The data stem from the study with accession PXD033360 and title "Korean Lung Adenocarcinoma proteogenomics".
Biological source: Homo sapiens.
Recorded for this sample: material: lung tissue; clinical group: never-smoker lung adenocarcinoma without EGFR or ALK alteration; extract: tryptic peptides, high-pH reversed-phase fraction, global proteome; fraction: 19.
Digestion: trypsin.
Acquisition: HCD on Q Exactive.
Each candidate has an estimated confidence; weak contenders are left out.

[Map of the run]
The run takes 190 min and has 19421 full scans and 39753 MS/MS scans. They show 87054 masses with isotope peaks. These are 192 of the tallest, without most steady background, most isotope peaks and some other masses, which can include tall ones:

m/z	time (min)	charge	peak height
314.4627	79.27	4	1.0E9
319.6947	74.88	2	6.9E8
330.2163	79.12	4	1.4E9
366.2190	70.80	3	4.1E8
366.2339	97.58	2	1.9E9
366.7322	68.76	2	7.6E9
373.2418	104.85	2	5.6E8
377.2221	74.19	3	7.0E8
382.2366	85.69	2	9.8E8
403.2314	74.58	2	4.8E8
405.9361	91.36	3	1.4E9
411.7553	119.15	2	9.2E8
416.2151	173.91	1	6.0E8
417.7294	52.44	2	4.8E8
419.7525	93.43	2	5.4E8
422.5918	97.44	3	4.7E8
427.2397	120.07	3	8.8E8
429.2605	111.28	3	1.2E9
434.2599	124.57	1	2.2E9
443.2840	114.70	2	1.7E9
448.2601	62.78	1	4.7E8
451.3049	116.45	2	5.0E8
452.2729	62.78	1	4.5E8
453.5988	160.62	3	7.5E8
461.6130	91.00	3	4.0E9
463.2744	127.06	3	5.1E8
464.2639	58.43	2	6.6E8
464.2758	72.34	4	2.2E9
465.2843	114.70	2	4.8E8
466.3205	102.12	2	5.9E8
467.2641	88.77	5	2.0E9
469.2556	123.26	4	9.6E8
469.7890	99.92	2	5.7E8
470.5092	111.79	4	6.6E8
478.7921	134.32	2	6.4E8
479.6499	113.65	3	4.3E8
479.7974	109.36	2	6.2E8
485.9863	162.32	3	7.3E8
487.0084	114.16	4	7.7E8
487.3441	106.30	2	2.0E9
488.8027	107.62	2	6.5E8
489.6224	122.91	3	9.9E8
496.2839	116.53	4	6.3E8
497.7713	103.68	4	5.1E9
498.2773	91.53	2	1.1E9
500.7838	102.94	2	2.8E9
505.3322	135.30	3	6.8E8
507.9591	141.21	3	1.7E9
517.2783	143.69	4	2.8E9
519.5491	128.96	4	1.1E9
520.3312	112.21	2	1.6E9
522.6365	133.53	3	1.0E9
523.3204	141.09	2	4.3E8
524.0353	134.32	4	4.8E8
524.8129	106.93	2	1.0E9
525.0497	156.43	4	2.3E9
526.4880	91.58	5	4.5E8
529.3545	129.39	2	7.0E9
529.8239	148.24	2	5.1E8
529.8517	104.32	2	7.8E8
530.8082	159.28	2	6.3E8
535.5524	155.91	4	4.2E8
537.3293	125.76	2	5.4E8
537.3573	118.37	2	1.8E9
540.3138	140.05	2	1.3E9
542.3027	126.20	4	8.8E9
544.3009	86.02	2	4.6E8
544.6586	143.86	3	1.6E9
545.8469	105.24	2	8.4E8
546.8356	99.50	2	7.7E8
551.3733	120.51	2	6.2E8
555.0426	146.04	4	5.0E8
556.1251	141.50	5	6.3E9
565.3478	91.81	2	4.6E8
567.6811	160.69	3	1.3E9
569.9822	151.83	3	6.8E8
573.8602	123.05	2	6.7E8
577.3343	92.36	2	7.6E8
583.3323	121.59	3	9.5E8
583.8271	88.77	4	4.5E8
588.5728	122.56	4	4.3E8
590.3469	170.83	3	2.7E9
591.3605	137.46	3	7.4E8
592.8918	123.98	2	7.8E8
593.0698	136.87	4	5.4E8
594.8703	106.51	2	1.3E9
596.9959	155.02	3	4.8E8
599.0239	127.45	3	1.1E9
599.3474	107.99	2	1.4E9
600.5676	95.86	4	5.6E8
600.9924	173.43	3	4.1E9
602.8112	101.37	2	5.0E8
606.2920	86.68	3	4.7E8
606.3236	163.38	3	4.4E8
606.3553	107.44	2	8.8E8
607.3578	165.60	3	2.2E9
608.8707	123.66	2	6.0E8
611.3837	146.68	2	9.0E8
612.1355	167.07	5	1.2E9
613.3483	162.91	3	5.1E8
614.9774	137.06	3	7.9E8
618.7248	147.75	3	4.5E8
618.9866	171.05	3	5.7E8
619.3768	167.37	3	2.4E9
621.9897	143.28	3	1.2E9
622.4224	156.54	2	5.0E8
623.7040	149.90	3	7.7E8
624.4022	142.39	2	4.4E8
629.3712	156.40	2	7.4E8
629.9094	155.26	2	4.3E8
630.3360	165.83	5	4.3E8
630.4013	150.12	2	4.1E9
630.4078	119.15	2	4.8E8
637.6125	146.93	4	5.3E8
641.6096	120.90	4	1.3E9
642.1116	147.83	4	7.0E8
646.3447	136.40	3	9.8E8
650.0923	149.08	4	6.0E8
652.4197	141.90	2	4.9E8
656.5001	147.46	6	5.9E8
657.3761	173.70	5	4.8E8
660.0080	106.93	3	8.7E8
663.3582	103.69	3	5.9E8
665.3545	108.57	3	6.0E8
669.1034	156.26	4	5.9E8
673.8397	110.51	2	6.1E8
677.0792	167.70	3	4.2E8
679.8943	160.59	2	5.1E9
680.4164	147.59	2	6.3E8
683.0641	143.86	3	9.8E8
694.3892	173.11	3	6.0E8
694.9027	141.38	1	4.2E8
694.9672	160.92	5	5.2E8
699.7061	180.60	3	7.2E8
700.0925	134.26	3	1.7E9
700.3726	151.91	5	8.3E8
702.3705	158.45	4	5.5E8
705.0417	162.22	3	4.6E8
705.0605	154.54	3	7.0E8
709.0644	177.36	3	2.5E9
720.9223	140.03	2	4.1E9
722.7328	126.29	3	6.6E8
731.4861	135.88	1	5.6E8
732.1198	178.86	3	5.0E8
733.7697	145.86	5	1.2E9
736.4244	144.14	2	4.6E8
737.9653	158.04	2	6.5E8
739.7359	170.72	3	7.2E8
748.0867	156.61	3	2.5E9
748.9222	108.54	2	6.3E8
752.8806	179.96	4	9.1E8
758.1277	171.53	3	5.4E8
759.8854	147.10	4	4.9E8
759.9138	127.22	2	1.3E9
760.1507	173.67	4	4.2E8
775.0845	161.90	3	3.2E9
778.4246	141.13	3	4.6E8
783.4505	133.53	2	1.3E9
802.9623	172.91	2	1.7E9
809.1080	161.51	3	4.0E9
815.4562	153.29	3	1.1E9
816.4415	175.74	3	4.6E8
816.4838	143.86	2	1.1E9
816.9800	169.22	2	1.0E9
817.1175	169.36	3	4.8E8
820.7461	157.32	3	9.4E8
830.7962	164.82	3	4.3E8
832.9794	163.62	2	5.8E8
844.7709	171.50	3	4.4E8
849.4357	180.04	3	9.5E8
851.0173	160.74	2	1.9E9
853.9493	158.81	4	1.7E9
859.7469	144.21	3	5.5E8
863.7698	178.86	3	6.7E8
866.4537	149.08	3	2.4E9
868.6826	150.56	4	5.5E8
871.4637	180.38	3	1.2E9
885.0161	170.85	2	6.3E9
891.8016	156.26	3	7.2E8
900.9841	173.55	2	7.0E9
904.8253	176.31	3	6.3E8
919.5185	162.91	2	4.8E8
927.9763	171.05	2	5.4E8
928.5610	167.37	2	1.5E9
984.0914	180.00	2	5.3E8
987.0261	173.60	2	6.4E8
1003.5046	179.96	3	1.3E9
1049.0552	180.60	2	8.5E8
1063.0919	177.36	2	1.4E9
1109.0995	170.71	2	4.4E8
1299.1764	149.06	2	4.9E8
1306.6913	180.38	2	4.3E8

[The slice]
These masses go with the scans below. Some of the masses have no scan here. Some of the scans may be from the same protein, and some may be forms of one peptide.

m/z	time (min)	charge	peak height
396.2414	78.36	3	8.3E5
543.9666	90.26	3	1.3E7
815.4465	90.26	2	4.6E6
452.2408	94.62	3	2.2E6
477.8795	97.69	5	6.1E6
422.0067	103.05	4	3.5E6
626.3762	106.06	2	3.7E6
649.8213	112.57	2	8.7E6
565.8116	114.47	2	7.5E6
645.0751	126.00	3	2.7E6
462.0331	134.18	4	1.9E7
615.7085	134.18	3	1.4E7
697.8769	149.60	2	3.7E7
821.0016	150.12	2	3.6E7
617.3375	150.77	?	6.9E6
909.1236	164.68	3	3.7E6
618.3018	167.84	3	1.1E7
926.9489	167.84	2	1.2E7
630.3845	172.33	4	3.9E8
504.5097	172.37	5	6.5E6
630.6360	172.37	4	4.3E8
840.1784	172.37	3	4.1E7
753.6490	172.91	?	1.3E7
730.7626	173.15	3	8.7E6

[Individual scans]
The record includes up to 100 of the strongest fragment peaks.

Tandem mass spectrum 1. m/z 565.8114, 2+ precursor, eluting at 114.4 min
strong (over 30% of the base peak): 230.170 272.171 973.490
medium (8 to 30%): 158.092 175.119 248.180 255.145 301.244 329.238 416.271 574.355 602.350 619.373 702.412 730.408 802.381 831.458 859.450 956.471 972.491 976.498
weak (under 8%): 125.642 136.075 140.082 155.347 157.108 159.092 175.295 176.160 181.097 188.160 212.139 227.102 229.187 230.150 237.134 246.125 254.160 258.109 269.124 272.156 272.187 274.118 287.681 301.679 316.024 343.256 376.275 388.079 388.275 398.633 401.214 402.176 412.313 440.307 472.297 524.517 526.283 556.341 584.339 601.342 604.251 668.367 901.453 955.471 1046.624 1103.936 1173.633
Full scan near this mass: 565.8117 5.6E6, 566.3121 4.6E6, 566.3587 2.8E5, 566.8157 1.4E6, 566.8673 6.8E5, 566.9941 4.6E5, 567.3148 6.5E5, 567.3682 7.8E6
Explained peaks:
* 175.119 = y1 +R
* 272.171 = y2 +P
* 401.214 = y3 +E
* 802.381 = y6 +SWQ
* 329.238 = b1 +[+229.1629]-V
* 416.271 = b2 +S
* 602.350 = b3 +W
* 730.408 = b4 +Q
* 859.450 = b5 +E
* 157.108 = y1-18
* 158.092 = y1-17
* 254.160 = y2-18
* 255.145 = y2-17
* 584.339 = b3-18
* 301.244 = a1
* 388.275 = a2
* 574.355 = a3
* 702.412 = a4
* 831.458 = a5
* 227.102 = int(EP)
* 246.125 = int(SW-28)
* 258.109 = int(QE)
* 274.118 = int(SW)
* 402.176 = int(SWQ)
* 159.092 = imm. W
* 230.170 = whole tag
Match: [+229.1629]-VSWQEPR (0.99)
From: Integrin beta-4 (ITGB4, P16144)

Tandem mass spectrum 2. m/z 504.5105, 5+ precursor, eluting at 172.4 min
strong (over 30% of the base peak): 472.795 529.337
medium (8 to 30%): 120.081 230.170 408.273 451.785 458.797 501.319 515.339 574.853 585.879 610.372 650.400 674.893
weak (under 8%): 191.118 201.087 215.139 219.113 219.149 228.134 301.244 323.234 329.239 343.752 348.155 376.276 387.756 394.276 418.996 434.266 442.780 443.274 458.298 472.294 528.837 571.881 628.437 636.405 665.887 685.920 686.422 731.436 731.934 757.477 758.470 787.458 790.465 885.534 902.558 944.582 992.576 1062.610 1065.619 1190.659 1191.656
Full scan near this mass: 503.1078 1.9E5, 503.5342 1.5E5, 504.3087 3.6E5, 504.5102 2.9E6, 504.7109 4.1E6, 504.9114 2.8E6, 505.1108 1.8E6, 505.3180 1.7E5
Explained peaks:
* 376.276 = y1 +K[+229.1629]
* 323.234 = y3(2+) +LR
* 387.756 = y4(2+) +E
* 902.558 = y5 +Q
* 451.785 = y5(2+)
* 501.319 = y6(2+) +V
* 574.853 = y7(2+) +F
* 610.372 = y8(2+) +A
* 674.893 = y9(2+) +E
* 731.436 = y10(2+) +I
* 329.239 = b1 +[+229.1629]-V
* 343.752 = b2(2+) +K[+229.1629]
* 408.273 = b3(2+) +E
* 944.582 = b4 +E
* 472.795 = b4(2+)
* 529.337 = b5(2+) +I
* 585.879 = b6(2+) +I
* 650.400 = b7(2+) +E
* 685.920 = b8(2+) +A
* 628.437 = y3-17
* 757.477 = y4-17
* 885.534 = y5-17
* 442.780 = y5-18(2+)
* 443.274 = y5-17(2+)
* 665.887 = y9-18(2+)
* 301.244 = a1
* 191.118 = int(AF-28)
* 201.087 = int(EA)
* 219.113 = int(AF)
* 228.134 = int(VQ)
* 348.155 = int(EAF)
* 120.081 = imm. F
* 230.170 = whole tag
* 686.422 = b8(2+)+i
* 731.934 = y10(2+)+i
Match: [+229.1629]-VK[+229.1629]EEIIEAFVQELRK[+229.1629] (0.99)
From: Vasodilator-stimulated phosphoprotein (VASP, P50552)

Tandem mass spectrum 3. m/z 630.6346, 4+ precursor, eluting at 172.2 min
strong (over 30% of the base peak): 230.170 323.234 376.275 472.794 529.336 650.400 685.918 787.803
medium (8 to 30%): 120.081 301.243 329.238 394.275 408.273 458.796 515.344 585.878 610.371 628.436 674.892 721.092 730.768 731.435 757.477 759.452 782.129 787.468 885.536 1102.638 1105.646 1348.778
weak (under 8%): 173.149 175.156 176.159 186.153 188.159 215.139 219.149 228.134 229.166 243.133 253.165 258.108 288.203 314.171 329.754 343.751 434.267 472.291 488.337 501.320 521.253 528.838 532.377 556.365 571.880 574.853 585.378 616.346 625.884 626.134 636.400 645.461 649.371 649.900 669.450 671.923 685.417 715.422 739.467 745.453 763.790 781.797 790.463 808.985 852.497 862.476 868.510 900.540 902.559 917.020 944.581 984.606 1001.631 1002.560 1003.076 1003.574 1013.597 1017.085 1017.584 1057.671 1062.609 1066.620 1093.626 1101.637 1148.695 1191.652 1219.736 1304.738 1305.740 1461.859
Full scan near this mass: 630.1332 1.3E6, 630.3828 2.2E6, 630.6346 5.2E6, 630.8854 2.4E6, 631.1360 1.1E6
Explained peaks:
* 376.275 = y1 +K[+229.1629]
* 532.377 = y2 +R
* 645.461 = y3 +L
* 323.234 = y3(2+)
* 902.559 = y5 +QE
* 1001.631 = y6 +V
* 501.320 = y6(2+)
* 1148.695 = y7 +F
* 574.853 = y7(2+)
* 1219.736 = y8 +A
* 610.371 = y8(2+)
* 1348.778 = y9 +E
* 674.892 = y9(2+)
* 1461.859 = y10 +I
* 731.435 = y10(2+)
* 852.497 = y12(2+) +EI
* 917.020 = y13(2+) +E
* 730.768 = y14(3+) +K[+229.1629]
* 329.238 = b1 +[+229.1629]-V
* 343.751 = b2(2+) +K[+229.1629]
* 408.273 = b3(2+) +E
* 944.581 = b4 +E
* 472.794 = b4(2+)
* 1057.671 = b5 +I
* 529.336 = b5(2+)
* 585.878 = b6(2+) +I
* 650.400 = b7(2+) +E
* 685.918 = b8(2+) +A
* 759.452 = b9(2+) +F
* 808.985 = b10(2+) +V
* 628.436 = y3-17
* 757.477 = y4-17
* 885.536 = y5-17
* 984.606 = y6-17
* 301.243 = a1
* 625.884 = precursor-18(4+)
* 626.134 = precursor-17(4+)
* 215.139 = int(EI-28)
* 228.134 = int(VQ)
* 243.133 = int(EI)
* 258.108 = int(QE)
* 314.171 = int(IEA)
* 616.346 = int(K[+229.1629]EE)
* 120.081 = imm. F
* 230.170 = whole tag
Match: [+229.1629]-VK[+229.1629]EEIIEAFVQELRK[+229.1629] isolated at M+1 (0.99)
From: Vasodilator-stimulated phosphoprotein (VASP, P50552)

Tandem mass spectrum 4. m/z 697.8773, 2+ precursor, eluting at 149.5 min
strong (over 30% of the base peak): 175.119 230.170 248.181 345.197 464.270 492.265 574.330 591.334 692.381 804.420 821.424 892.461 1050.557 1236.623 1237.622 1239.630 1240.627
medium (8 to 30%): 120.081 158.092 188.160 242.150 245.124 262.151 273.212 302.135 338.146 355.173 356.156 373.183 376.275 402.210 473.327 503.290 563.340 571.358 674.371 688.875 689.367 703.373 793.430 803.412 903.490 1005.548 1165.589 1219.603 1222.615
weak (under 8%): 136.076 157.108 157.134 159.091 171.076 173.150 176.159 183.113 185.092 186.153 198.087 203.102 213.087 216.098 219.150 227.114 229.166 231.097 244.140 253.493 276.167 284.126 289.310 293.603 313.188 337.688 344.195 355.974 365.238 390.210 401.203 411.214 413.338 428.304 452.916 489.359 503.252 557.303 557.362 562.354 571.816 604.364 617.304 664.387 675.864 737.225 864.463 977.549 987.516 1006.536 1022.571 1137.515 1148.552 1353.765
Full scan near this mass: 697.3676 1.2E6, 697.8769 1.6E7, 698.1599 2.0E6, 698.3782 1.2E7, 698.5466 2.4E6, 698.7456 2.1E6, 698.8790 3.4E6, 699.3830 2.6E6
Explained peaks:
* 175.119 = y1 +R
* 262.151 = y2 +S
* 390.210 = y3 +Q
* 503.290 = y4 +L
* 574.330 = y5 +A
* 703.373 = y6 +E
* 804.420 = y7 +T
* 903.490 = y8 +V
* 1050.557 = y9 +F
* 345.197 = b1 +[+229.1629]-D
* 492.265 = b2 +F
* 591.334 = b3 +V
* 692.381 = b4 +T
* 821.424 = b5 +E
* 892.461 = b6 +A
* 1005.548 = b7 +L
* 157.108 = y1-18
* 158.092 = y1-17
* 244.140 = y2-18
* 245.124 = y2-17
* 373.183 = y3-17
* 557.303 = y5-17
* 674.371 = b4-18
* 803.412 = b5-18
* 464.270 = a2
* 563.340 = a3
* 664.387 = a4
* 793.430 = a5
* 864.463 = a6
* 977.549 = a7
* 688.875 = precursor-18(2+)
* 689.367 = precursor-17(2+)
* 198.087 = int(QS-18)
* 203.102 = int(TE-28)
* 213.087 = int(TE-18)
* 216.098 = int(QS)
* 231.097 = int(TE)
* 242.150 = int(LQ)
* 284.126 = int(TEA-18)
* 302.135 = int(TEA)
* 313.188 = int(ALQ)
* 401.203 = int(VTEA)
* 120.081 = imm. F
* 230.170 = whole tag
Match: [+229.1629]-DFVTEALQSR (0.99)
From: Phosphomevalonate kinase (PMVK, Q15126)

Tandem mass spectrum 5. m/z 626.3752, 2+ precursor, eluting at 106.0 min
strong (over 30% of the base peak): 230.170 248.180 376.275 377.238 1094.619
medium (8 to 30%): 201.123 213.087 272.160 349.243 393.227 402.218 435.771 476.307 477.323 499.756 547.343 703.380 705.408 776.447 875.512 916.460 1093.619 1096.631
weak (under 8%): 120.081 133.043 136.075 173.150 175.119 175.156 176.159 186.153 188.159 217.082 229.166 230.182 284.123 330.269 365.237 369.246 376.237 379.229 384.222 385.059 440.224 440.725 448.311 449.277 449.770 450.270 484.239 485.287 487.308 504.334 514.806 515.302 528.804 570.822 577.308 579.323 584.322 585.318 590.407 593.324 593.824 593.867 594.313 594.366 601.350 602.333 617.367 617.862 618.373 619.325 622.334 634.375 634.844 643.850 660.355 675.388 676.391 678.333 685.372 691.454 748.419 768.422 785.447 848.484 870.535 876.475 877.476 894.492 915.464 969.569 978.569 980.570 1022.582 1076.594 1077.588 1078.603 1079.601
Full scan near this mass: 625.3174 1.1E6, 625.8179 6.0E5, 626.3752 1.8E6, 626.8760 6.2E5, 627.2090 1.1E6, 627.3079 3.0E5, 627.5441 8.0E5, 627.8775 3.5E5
Explained peaks:
* 376.275 = y1 +K[+229.1629]
* 504.334 = y2 +Q
* 618.373 = y3 +N
* 705.408 = y4 +S
* 776.447 = y5 +A
* 875.512 = y6 +V
* 377.238 = b1 +[+229.1629]-F
* 476.307 = b2 +V
* 547.343 = b3 +A
* 634.375 = b4 +S
* 748.419 = b5 +N
* 876.475 = b6 +Q
* 487.308 = y2-17
* 601.350 = y3-17
* 349.243 = a1
* 448.311 = a2
* 848.484 = a6
* 617.367 = precursor-18(2+)
* 617.862 = precursor-17(2+)
* 120.081 = imm. F
* 230.170 = whole tag
* 877.476 = b6+i
Match: [+229.1629]-FVASNQK[+229.1629] (0.99)
From: Leukocyte surface antigen CD47 (CD47, Q08722)

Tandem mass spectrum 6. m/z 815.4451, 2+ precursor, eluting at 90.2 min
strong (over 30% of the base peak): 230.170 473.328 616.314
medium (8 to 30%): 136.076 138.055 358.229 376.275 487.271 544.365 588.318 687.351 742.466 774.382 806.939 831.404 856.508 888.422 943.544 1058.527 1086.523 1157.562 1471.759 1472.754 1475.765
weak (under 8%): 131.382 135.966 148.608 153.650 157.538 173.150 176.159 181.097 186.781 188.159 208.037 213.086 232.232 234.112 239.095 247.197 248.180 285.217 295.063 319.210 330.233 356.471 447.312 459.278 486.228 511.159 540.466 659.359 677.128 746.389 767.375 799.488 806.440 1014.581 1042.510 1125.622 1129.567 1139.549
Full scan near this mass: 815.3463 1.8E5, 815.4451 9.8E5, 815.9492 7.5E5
Explained peaks:
* 376.275 = y1 +K[+229.1629]
* 473.328 = y2 +P
* 544.365 = y3 +A
* 742.466 = y5 +PT
* 799.488 = y6 +G
* 856.508 = y7 +G
* 943.544 = y8 +S
* 1014.581 = y9 +A
* 358.229 = b1 +[+229.1629]-Q
* 487.271 = b2 +E
* 616.314 = b3 +E
* 687.351 = b4 +A
* 774.382 = b5 +S
* 831.404 = b6 +G
* 888.422 = b7 +G
* 1086.523 = b9 +PT
* 1157.562 = b10 +A
* 1139.549 = b10-18
* 330.233 = a1
* 459.278 = a2
* 588.318 = a3
* 659.359 = a4
* 746.389 = a5
* 1058.527 = a9
* 1129.567 = a10
* 806.440 = precursor-18(2+)
* 806.939 = precursor-17(2+)
* 230.170 = whole tag
Match: [+229.1629]-QEEASGGPTAPK[+229.1629] (0.99)
From: Vasodilator-stimulated phosphoprotein (VASP, P50552)

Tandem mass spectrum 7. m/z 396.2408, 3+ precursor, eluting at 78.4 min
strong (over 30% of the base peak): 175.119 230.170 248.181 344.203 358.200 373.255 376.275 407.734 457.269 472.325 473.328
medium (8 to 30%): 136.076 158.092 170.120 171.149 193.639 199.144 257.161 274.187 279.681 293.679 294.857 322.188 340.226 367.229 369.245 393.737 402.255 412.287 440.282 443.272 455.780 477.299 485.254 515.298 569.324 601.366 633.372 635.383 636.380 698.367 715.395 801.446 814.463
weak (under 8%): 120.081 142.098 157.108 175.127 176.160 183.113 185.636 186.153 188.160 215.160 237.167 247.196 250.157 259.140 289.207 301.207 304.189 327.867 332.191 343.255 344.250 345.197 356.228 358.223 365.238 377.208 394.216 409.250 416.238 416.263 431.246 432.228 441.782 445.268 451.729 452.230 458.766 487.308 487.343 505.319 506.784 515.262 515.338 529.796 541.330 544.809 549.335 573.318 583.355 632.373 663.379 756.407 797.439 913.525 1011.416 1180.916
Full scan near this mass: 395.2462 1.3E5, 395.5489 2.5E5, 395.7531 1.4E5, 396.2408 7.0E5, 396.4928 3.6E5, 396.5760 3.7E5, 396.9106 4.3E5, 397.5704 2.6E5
Explained peaks:
* 175.119 = y1 +R
* 274.187 = y2 +V
* 373.255 = y3 +V
* 472.325 = y4 +V
* 601.366 = y5 +E
* 801.446 = y7 +AE
* 193.639 = b1(2+) +[+229.1629]-R
* 293.679 = b3(2+) +AE
* 715.395 = b4 +E
* 358.200 = b4(2+)
* 814.463 = b5 +V
* 407.734 = b5(2+)
* 913.525 = b6 +V
* 457.269 = b6(2+)
* 157.108 = y1-18
* 158.092 = y1-17
* 257.161 = y2-17
* 356.228 = y3-17
* 583.355 = y5-18
* 440.282 = b2-17
* 569.324 = b3-17
* 698.367 = b4-17
* 797.439 = b5-17
* 171.149 = int(VV-28)
* 199.144 = int(VV)
* 230.170 = whole tag
Match: [+229.1629]-RAEEVVVR (0.99)
From: Integrin beta-4 (ITGB4, P16144)

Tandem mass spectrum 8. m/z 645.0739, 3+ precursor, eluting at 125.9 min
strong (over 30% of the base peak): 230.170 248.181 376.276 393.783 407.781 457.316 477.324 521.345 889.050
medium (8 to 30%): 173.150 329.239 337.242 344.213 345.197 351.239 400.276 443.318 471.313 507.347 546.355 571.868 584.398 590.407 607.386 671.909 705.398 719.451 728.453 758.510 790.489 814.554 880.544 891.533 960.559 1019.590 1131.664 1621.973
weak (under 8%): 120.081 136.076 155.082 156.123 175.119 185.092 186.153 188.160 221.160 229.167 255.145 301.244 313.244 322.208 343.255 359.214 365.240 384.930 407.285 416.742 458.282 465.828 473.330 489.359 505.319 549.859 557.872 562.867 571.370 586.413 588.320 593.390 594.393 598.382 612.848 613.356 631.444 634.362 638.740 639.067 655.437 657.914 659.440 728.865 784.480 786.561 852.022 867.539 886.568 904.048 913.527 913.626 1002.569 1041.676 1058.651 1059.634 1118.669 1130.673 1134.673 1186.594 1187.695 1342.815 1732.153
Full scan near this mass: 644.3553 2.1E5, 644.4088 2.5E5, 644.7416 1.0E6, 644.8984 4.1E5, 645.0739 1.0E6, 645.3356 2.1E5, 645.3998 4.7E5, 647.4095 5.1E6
Explained peaks:
* 376.276 = y1 +K[+229.1629]
* 477.324 = y2 +T
* 590.407 = y3 +L
* 719.451 = y4 +E
* 790.489 = y5 +A
* 891.533 = y6 +T
* 1019.590 = y7 +Q
* 1118.669 = y8 +V
* 344.213 = b1 +[+229.1629]-N
* 351.239 = b2(2+) +K[+229.1629]
* 814.554 = b3 +L
* 407.781 = b3(2+)
* 913.626 = b4 +V
* 457.316 = b4(2+)
* 1041.676 = b5 +Q
* 521.345 = b5(2+)
* 571.868 = b6(2+) +T
* 607.386 = b7(2+) +A
* 1342.815 = b8 +E
* 671.909 = b8(2+)
* 728.453 = b9(2+) +L
* 1002.569 = y7-17
* 562.867 = b6-18(2+)
* 598.382 = b7-18(2+)
* 786.561 = a3
* 638.740 = precursor-18(3+)
* 639.067 = precursor-17(3+)
* 230.170 = whole tag
Match: [+229.1629]-NK[+229.1629]LVQTAELTK[+229.1629] isolated at M+1 (0.99)
From: Glia maturation factor beta (GMFB, P60983)

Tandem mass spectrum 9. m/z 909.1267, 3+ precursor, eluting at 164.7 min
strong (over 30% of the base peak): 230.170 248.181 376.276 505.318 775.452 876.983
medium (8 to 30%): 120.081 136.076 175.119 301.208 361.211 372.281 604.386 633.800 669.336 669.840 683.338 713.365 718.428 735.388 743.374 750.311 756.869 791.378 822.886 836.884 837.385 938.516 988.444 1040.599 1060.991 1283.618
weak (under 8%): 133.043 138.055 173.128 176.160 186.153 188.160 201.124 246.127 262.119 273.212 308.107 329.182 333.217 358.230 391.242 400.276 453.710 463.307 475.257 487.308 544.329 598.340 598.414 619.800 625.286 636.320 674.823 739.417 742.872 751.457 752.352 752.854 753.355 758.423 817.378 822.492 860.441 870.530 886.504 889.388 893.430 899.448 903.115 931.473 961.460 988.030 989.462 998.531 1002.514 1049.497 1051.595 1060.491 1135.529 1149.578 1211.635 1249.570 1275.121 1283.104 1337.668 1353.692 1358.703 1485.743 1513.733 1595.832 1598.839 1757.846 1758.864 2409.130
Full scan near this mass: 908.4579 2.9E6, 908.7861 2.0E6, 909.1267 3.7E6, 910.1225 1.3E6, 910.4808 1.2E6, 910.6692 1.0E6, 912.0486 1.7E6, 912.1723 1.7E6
Explained peaks:
* 376.276 = y1 +K[+229.1629]
* 505.318 = y2 +E
* 604.386 = y3 +V
* 718.428 = y4 +N
* 775.452 = y5 +G
* 938.516 = y6 +Y
* 1051.595 = y7 +L
* 1211.635 = y8 +C[+57.0215]
* 1358.703 = y9 +F
* 361.211 = b1 +[+229.1629]-M
* 475.257 = b2 +N
* 750.311 = b4 +C[+57.0215]D
* 453.710 = b5(2+) +R
* 633.800 = b8(2+) +VFN
* 683.338 = b9(2+) +V
* 756.869 = b10(2+) +F
* 836.884 = b11(2+) +C[+57.0215]
* 893.430 = b12(2+) +L
* 1060.491 = b15(2+) +YGN
* 487.308 = y2-18
* 758.423 = y5-17
* 889.388 = b5-17
* 1135.529 = b7-17
* 1249.570 = b8-17
* 625.286 = b8-17(2+)
* 674.823 = b9-17(2+)
* 333.217 = a1
* 120.081 = imm. F
* 133.043 = imm. C(cam)
* 136.076 = imm. Y
* 230.170 = whole tag
* 837.385 = b11(2+)+i
* 1060.991 = b15(2+)+i
Match: [+229.1629]-MNC[+57.0215]DRVFNVFC[+57.0215]LYGNVEK[+229.1629] isolated at M+2 (0.99)
From: Heterogeneous nuclear ribonucleoprotein L (HNRNPL, P14866)

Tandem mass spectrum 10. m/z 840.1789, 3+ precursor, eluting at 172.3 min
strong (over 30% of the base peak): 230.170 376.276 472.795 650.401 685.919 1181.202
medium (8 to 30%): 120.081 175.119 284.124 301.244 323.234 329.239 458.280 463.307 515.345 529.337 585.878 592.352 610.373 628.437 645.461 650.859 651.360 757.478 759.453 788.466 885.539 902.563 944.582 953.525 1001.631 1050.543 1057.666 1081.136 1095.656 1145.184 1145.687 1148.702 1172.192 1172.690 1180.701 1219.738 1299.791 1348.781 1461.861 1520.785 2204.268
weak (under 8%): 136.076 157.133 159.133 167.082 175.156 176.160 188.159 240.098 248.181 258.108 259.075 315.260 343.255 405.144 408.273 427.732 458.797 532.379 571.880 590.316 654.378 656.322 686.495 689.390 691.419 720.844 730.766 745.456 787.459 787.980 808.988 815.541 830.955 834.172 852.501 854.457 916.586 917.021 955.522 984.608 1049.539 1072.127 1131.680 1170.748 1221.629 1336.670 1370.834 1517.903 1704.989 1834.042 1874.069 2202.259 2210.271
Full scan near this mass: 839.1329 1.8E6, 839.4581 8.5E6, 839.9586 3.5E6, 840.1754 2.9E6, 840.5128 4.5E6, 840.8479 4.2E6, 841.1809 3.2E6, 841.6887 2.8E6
The same neutral mass as scan 2, at another charge and at about the same time. Shared peaks include that scan's b5(2+), b6(2+), b7(2+), b8(2+), y1, y3(2+), y5 and y8(2+).
Explained peaks:
* 376.276 = y1 +K[+229.1629]
* 532.379 = y2 +R
* 645.461 = y3 +L
* 323.234 = y3(2+)
* 902.563 = y5 +QE
* 1001.631 = y6 +V
* 1148.702 = y7 +F
* 1219.738 = y8 +A
* 610.373 = y8(2+)
* 1348.781 = y9 +E
* 1461.861 = y10 +I
* 787.980 = y11(2+) +I
* 852.501 = y12(2+) +E
* 917.021 = y13(2+) +E
* 1095.656 = y14(2+) +K[+229.1629]
* 730.766 = y14(3+)
* 329.239 = b1 +[+229.1629]-V
* 686.495 = b2 +K[+229.1629]
* 815.541 = b3 +E
* 408.273 = b3(2+)
* 944.582 = b4 +E
* 472.795 = b4(2+)
* 1057.666 = b5 +I
* 529.337 = b5(2+)
* 1170.748 = b6 +I
* 585.878 = b6(2+)
* 1299.791 = b7 +E
* 650.401 = b7(2+)
* 1370.834 = b8 +A
* 685.919 = b8(2+)
* 1517.903 = b9 +F
* 759.453 = b9(2+)
* 808.988 = b10(2+) +V
* 1874.069 = b12 +QE
* 1072.127 = b14(2+) +LR
* 628.437 = y3-17
* 757.478 = y4-17
* 885.539 = y5-17
* 984.608 = y6-17
* 1131.680 = y7-17
* 301.244 = a1
* 916.586 = a4
* 834.172 = precursor-18(3+)
* 240.098 = int(QE-18)
* 258.108 = int(QE)
* 120.081 = imm. F
* 230.170 = whole tag
Match: [+229.1629]-VK[+229.1629]EEIIEAFVQELRK[+229.1629] (0.99)
From: Vasodilator-stimulated phosphoprotein (VASP, P50552)

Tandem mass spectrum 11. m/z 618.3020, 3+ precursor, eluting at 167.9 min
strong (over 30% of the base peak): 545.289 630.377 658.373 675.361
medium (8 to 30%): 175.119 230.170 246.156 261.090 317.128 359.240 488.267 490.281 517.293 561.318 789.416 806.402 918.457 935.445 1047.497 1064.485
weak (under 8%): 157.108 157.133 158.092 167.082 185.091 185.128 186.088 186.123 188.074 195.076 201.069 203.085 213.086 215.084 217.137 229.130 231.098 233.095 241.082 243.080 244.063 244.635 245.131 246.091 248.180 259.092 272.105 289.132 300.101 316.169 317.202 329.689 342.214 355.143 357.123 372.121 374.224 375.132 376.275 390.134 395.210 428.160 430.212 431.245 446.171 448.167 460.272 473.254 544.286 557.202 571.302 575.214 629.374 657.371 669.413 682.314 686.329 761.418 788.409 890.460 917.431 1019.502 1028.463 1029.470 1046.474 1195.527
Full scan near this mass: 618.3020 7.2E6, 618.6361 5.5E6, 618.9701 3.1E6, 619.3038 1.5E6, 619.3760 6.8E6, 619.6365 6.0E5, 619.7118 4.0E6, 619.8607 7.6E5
Explained peaks:
* 175.119 = y1 +R
* 246.156 = y2 +A
* 359.240 = y3 +L
* 490.281 = y4 +M
* 561.318 = y5 +A
* 675.361 = y6 +N
* 806.402 = y7 +M
* 935.445 = y8 +E
* 1064.485 = y9 +E
* 1195.527 = y10 +M
* 317.202 = b1 +[+229.1629]-S
* 374.224 = b2 +G
* 431.245 = b3 +G
* 488.267 = b4 +G
* 545.289 = b5 +G
* 658.373 = b6 +L
* 789.416 = b7 +M
* 918.457 = b8 +E
* 1047.497 = b9 +E
* 157.108 = y1-18
* 158.092 = y1-17
* 229.130 = y2-17
* 342.214 = y3-17
* 473.254 = y4-17
* 544.286 = y5-17
* 917.431 = y8-18
* 1046.474 = y9-18
* 460.272 = a4
* 517.293 = a5
* 630.377 = a6
* 761.418 = a7
* 890.460 = a8
* 1019.502 = a9
* 157.133 = int(LA-28)
* 185.128 = int(LA)
* 186.088 = int(NA)
* 203.085 = int(AM)
* 217.137 = int(LM-28)
* 231.098 = int(EE-28)
* 233.095 = int(ME-28)
* 241.082 = int(EE-18)
* 243.080 = int(ME-18)
* 245.131 = int(LM)
* 246.091 = int(MN)
* 259.092 = int(EE)
* 261.090 = int(ME)
* 316.169 = int(AML)
* 317.128 = int(MNA)
* 357.123 = int(EMN-18)
* 372.121 = int(MEE-18)
* 375.132 = int(EMN)
* 390.134 = int(MEE)
* 430.212 = int(NAML)
* 446.171 = int(EMNA)
* 448.167 = int(MNAM)
* 230.170 = whole tag
Match: [+229.1629]-SGGGGLMEEMNAMLAR (0.99)
From: Vasodilator-stimulated phosphoprotein (VASP, P50552)

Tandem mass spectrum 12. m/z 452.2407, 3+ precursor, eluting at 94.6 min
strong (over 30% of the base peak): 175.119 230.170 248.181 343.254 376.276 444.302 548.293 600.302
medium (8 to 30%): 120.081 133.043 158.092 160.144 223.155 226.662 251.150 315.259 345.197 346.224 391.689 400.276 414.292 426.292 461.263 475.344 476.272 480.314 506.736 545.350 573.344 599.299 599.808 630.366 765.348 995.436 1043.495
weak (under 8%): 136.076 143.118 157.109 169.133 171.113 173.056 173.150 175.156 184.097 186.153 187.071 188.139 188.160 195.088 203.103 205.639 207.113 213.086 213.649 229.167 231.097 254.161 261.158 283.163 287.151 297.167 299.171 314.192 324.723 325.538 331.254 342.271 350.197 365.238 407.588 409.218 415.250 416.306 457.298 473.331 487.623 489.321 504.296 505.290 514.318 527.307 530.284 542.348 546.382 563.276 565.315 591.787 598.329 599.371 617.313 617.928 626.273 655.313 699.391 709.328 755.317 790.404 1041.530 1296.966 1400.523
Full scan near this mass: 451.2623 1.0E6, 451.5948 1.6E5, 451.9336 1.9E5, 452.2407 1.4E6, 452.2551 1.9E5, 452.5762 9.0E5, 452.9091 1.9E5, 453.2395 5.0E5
Explained peaks:
* 175.119 = y1 +R
* 565.315 = y4 +SFR
* 283.163 = y4(2+)
* 391.689 = y6(2+) +GC[+57.0215]
* 506.736 = y8(2+) +TE
* 343.254 = b1 +[+229.1629]-L
* 444.302 = b2 +T
* 573.344 = b3 +E
* 630.366 = b4 +G
* 790.404 = b5 +C[+57.0215]
* 157.109 = y1-18
* 158.092 = y1-17
* 314.192 = y2-17
* 461.263 = y3-17
* 548.293 = y4-17
* 765.348 = y6-17
* 995.436 = y8-17
* 426.292 = b2-18
* 315.259 = a1
* 416.306 = a2
* 545.350 = a3
* 120.081 = imm. F
* 133.043 = imm. C(cam)
* 230.170 = whole tag
Match: [+229.1629]-LTEGC[+57.0215]SFRR (0.98)
From: Small ribosomal subunit protein eS27 (RPS27, P42677) (or a close relative)

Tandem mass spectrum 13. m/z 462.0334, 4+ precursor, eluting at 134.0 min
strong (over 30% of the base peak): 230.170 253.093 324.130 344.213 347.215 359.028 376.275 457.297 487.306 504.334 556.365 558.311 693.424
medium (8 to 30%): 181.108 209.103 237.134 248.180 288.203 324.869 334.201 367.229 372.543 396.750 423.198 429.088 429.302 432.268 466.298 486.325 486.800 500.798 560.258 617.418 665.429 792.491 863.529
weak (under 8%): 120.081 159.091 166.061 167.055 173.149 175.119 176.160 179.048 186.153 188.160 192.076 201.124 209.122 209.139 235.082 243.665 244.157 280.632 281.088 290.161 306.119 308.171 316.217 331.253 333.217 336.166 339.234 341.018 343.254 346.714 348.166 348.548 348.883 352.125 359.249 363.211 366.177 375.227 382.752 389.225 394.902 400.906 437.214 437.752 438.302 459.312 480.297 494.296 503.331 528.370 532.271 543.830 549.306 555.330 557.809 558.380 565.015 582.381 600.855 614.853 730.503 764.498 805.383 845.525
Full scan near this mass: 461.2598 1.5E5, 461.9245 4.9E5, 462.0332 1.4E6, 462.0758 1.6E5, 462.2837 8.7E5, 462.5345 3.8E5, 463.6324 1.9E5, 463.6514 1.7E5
Explained peaks:
* 376.275 = y1 +K[+229.1629]
* 504.334 = y2 +Q
* 617.418 = y3 +I
* 730.503 = y4 +L
* 845.525 = y5 +D
* 344.213 = b1 +[+229.1629]-N
* 457.297 = b2 +L
* 556.365 = b3 +V
* 693.424 = b4 +H
* 347.215 = b4(2+)
* 792.491 = b5 +V
* 396.750 = b5(2+)
* 863.529 = b6 +A
* 432.268 = b6(2+)
* 500.798 = b7(2+) +H
* 334.201 = b7(3+)
* 558.311 = b8(2+) +D
* 372.543 = b8(3+)
* 614.853 = b9(2+) +L
* 359.249 = y1-17
* 486.325 = y2-18
* 487.306 = y2-17
* 244.157 = y2-17(2+)
* 549.306 = b8-18(2+)
* 316.217 = a1
* 429.302 = a2
* 528.370 = a3
* 665.429 = a4
* 764.498 = a5
* 181.108 = int(AH-28)
* 209.103 = int(AH)
* 209.139 = int(VH-28)
* 237.134 = int(VH)
* 253.093 = int(HD)
* 308.171 = int(HVA)
* 324.130 = int(AHD)
* 366.177 = int(HDL)
* 423.198 = int(VAHD)
* 437.214 = int(AHDL)
* 230.170 = whole tag
Match: [+229.1629]-NLVHVAHDLIQK[+229.1629] (0.99)
From: Protein FAM118B (FAM118B, Q9BPY3)

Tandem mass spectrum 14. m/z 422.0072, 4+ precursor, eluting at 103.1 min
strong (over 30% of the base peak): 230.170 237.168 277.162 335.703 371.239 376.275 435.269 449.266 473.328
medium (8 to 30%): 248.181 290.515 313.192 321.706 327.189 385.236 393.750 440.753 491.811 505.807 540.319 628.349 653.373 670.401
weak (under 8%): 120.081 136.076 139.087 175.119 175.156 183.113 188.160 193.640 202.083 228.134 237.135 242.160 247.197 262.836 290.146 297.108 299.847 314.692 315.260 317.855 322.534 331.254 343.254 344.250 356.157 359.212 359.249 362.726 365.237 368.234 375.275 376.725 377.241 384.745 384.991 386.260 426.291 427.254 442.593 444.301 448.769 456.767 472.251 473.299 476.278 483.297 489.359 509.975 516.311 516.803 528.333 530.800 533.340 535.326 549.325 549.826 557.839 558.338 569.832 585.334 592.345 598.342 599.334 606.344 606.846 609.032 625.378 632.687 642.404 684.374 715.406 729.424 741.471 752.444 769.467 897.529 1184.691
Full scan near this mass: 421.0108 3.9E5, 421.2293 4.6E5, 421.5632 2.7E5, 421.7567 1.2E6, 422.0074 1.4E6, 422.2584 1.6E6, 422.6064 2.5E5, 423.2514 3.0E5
Explained peaks:
* 376.275 = y1 +K[+229.1629]
* 473.328 = y2 +P
* 237.168 = y2(2+)
* 193.640 = b1(2+) +[+229.1629]-R
* 533.340 = b2 +F
* 670.401 = b3 +H
* 335.703 = b3(2+)
* 769.467 = b4 +V
* 385.236 = b4(2+)
* 897.529 = b5 +Q
* 449.266 = b5(2+)
* 299.847 = b5(3+)
* 505.807 = b6(2+) +L
* 549.325 = b7(2+) +S
* 606.344 = b8(2+) +N
* 359.249 = y1-17
* 516.311 = b2-17
* 653.373 = b3-17
* 327.189 = b3-17(2+)
* 752.444 = b4-17
* 376.725 = b4-17(2+)
* 440.753 = b5-17(2+)
* 540.319 = b7-18(2+)
* 642.404 = a3
* 741.471 = a4
* 202.083 = int(SN)
* 228.134 = int(VQ)
* 237.135 = int(HV)
* 120.081 = imm. F
* 230.170 = whole tag
* 549.826 = b7(2+)+i
* 606.846 = b8(2+)+i
Match: [+229.1629]-RFHVQLSNPK[+229.1629] isolated at M+1 (0.99)
From: Integrin beta-4 (ITGB4, P16144)

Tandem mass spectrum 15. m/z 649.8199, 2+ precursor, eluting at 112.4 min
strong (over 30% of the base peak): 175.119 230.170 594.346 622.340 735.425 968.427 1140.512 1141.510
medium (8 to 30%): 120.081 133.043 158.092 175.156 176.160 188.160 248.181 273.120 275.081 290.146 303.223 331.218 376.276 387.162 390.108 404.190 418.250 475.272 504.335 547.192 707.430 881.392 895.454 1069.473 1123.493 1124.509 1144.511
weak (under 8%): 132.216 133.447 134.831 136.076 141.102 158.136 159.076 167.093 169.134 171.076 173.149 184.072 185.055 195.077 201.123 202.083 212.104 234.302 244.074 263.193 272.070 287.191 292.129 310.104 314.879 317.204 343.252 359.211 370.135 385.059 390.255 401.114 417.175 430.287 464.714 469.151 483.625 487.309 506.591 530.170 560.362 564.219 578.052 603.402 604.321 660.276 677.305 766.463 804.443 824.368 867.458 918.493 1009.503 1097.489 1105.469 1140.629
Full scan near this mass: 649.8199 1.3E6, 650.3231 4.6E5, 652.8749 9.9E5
Explained peaks:
* 175.119 = y1 +R
* 290.146 = y2 +D
* 404.190 = y3 +N
* 564.219 = y4 +C[+57.0215]
* 677.305 = y5 +L
* 824.368 = y6 +F
* 881.392 = y7 +G
* 968.427 = y8 +S
* 331.218 = b1 +[+229.1629]-T
* 418.250 = b2 +S
* 475.272 = b3 +G
* 622.340 = b4 +F
* 735.425 = b5 +L
* 895.454 = b6 +C[+57.0215]
* 1009.503 = b7 +N
* 158.092 = y1-17
* 273.120 = y2-17
* 387.162 = y3-17
* 547.192 = y4-17
* 660.276 = y5-17
* 303.223 = a1
* 390.255 = a2
* 594.346 = a4
* 707.430 = a5
* 867.458 = a6
* 275.081 = int(C[+57.0215]N)
* 292.129 = int(SGF)
* 390.108 = int(C[+57.0215]ND)
* 120.081 = imm. F
* 133.043 = imm. C(cam)
* 230.170 = whole tag
Match: [+229.1629]-TSGFLC[+57.0215]NDR (0.99)
From: Integrin beta-4 (ITGB4, P16144)

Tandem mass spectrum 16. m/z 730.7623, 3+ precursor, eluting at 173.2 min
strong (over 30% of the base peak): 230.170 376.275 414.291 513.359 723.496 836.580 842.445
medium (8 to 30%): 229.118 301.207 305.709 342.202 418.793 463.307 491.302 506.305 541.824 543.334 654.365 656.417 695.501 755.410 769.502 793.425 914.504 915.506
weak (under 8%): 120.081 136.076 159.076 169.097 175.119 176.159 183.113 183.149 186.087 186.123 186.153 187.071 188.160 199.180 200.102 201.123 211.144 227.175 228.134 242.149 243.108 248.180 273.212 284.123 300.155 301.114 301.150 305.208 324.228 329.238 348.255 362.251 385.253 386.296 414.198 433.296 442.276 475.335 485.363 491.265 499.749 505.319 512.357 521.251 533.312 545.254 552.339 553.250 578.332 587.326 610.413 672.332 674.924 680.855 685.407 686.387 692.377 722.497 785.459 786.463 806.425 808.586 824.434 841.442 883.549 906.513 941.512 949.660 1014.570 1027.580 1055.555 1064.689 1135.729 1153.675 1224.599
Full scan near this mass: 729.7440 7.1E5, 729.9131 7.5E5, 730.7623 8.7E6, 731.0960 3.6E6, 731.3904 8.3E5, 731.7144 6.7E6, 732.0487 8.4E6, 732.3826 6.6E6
Explained peaks:
* 376.275 = y1 +K[+229.1629]
* 491.302 = y2 +D
* 654.365 = y3 +Y
* 755.410 = y4 +T
* 842.445 = y5 +S
* 941.512 = y6 +V
* 1055.555 = y7 +N
* 301.207 = b1 +[+229.1629]-A
* 414.291 = b2 +I
* 513.359 = b3 +V
* 610.413 = b4 +P
* 723.496 = b5 +I
* 836.580 = b6 +L
* 949.660 = b7 +L
* 1064.689 = b8 +D
* 1135.729 = b9 +A
* 824.434 = y5-18
* 1224.599 = y9-17
* 273.212 = a1
* 386.296 = a2
* 485.363 = a3
* 695.501 = a5
* 808.586 = a6
* 159.076 = int(DA-28)
* 183.149 = int(PI-28)
* 186.087 = int(AN)
* 187.071 = int(DA)
* 199.180 = int(IL-28)
* 201.123 = int(LD-28)
* 211.144 = int(PI)
* 227.175 = int(IL)
* 229.118 = int(LD)
* 300.155 = int(LDA)
* 301.114 = int(DAN)
* 301.150 = int(NVS)
* 324.228 = int(PIL)
* 342.202 = int(LLD)
* 414.198 = int(LDAN)
* 552.339 = int(PILLD)
* 136.076 = imm. Y
* 230.170 = whole tag
Match: [+229.1629]-AIVPILLDANVSTYDK[+229.1629] (0.99)
From: Syntaxin-binding protein 1 (STXBP1, P61764)

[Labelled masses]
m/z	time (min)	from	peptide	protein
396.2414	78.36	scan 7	[+229.1629]-RAEEVVVR	ITGB4
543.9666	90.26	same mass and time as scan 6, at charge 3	[+229.1629]-QEEASGGPTAPK[+229.1629]	VASP
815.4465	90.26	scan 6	[+229.1629]-QEEASGGPTAPK[+229.1629]	VASP
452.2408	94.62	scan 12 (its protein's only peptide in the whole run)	[+229.1629]-LTEGC[+57.0215]SFRR	RPS27 (or a close relative) (rests on one peptide)
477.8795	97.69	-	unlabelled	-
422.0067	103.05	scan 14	[+229.1629]-RFHVQLSNPK[+229.1629] isolated at M+1	ITGB4
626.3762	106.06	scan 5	[+229.1629]-FVASNQK[+229.1629]	CD47
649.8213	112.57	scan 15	[+229.1629]-TSGFLC[+57.0215]NDR	ITGB4
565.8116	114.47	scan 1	[+229.1629]-VSWQEPR	ITGB4
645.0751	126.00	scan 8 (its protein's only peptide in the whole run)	[+229.1629]-NK[+229.1629]LVQTAELTK[+229.1629] isolated at M+1	GMFB (rests on one peptide)
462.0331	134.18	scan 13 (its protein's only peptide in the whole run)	[+229.1629]-NLVHVAHDLIQK[+229.1629]	FAM118B (rests on one peptide)
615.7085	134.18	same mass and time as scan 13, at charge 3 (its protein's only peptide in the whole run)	[+229.1629]-NLVHVAHDLIQK[+229.1629]	FAM118B (rests on one peptide)
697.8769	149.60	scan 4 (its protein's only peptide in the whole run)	[+229.1629]-DFVTEALQSR	PMVK (rests on one peptide)
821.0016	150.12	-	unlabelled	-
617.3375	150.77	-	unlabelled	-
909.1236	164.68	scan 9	[+229.1629]-MNC[+57.0215]DRVFNVFC[+57.0215]LYGNVEK[+229.1629] isolated at M+2	HNRNPL
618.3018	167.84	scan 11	[+229.1629]-SGGGGLMEEMNAMLAR	VASP
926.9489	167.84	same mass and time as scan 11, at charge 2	[+229.1629]-SGGGGLMEEMNAMLAR	VASP
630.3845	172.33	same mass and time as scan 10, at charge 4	[+229.1629]-VK[+229.1629]EEIIEAFVQELRK[+229.1629]	VASP
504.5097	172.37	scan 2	[+229.1629]-VK[+229.1629]EEIIEAFVQELRK[+229.1629]	VASP
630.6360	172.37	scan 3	[+229.1629]-VK[+229.1629]EEIIEAFVQELRK[+229.1629] isolated at M+1	VASP
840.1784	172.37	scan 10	[+229.1629]-VK[+229.1629]EEIIEAFVQELRK[+229.1629]	VASP
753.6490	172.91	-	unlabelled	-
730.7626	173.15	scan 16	[+229.1629]-AIVPILLDANVSTYDK[+229.1629]	STXBP1

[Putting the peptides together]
- Scans 1, 7, 14 and 15: 4 peptides of Integrin beta-4 (ITGB4, P16144). These scans cover residues 546-554, 663-670, 1078-1087 and 1546-1552 of its 1822 residues.
- Scans 2, 3, 6, 10 and 11: 3 peptides of Vasodilator-stimulated phosphoprotein (VASP, P50552). These scans cover residues 241-252, 258-273 and 362-376 of its 380 residues.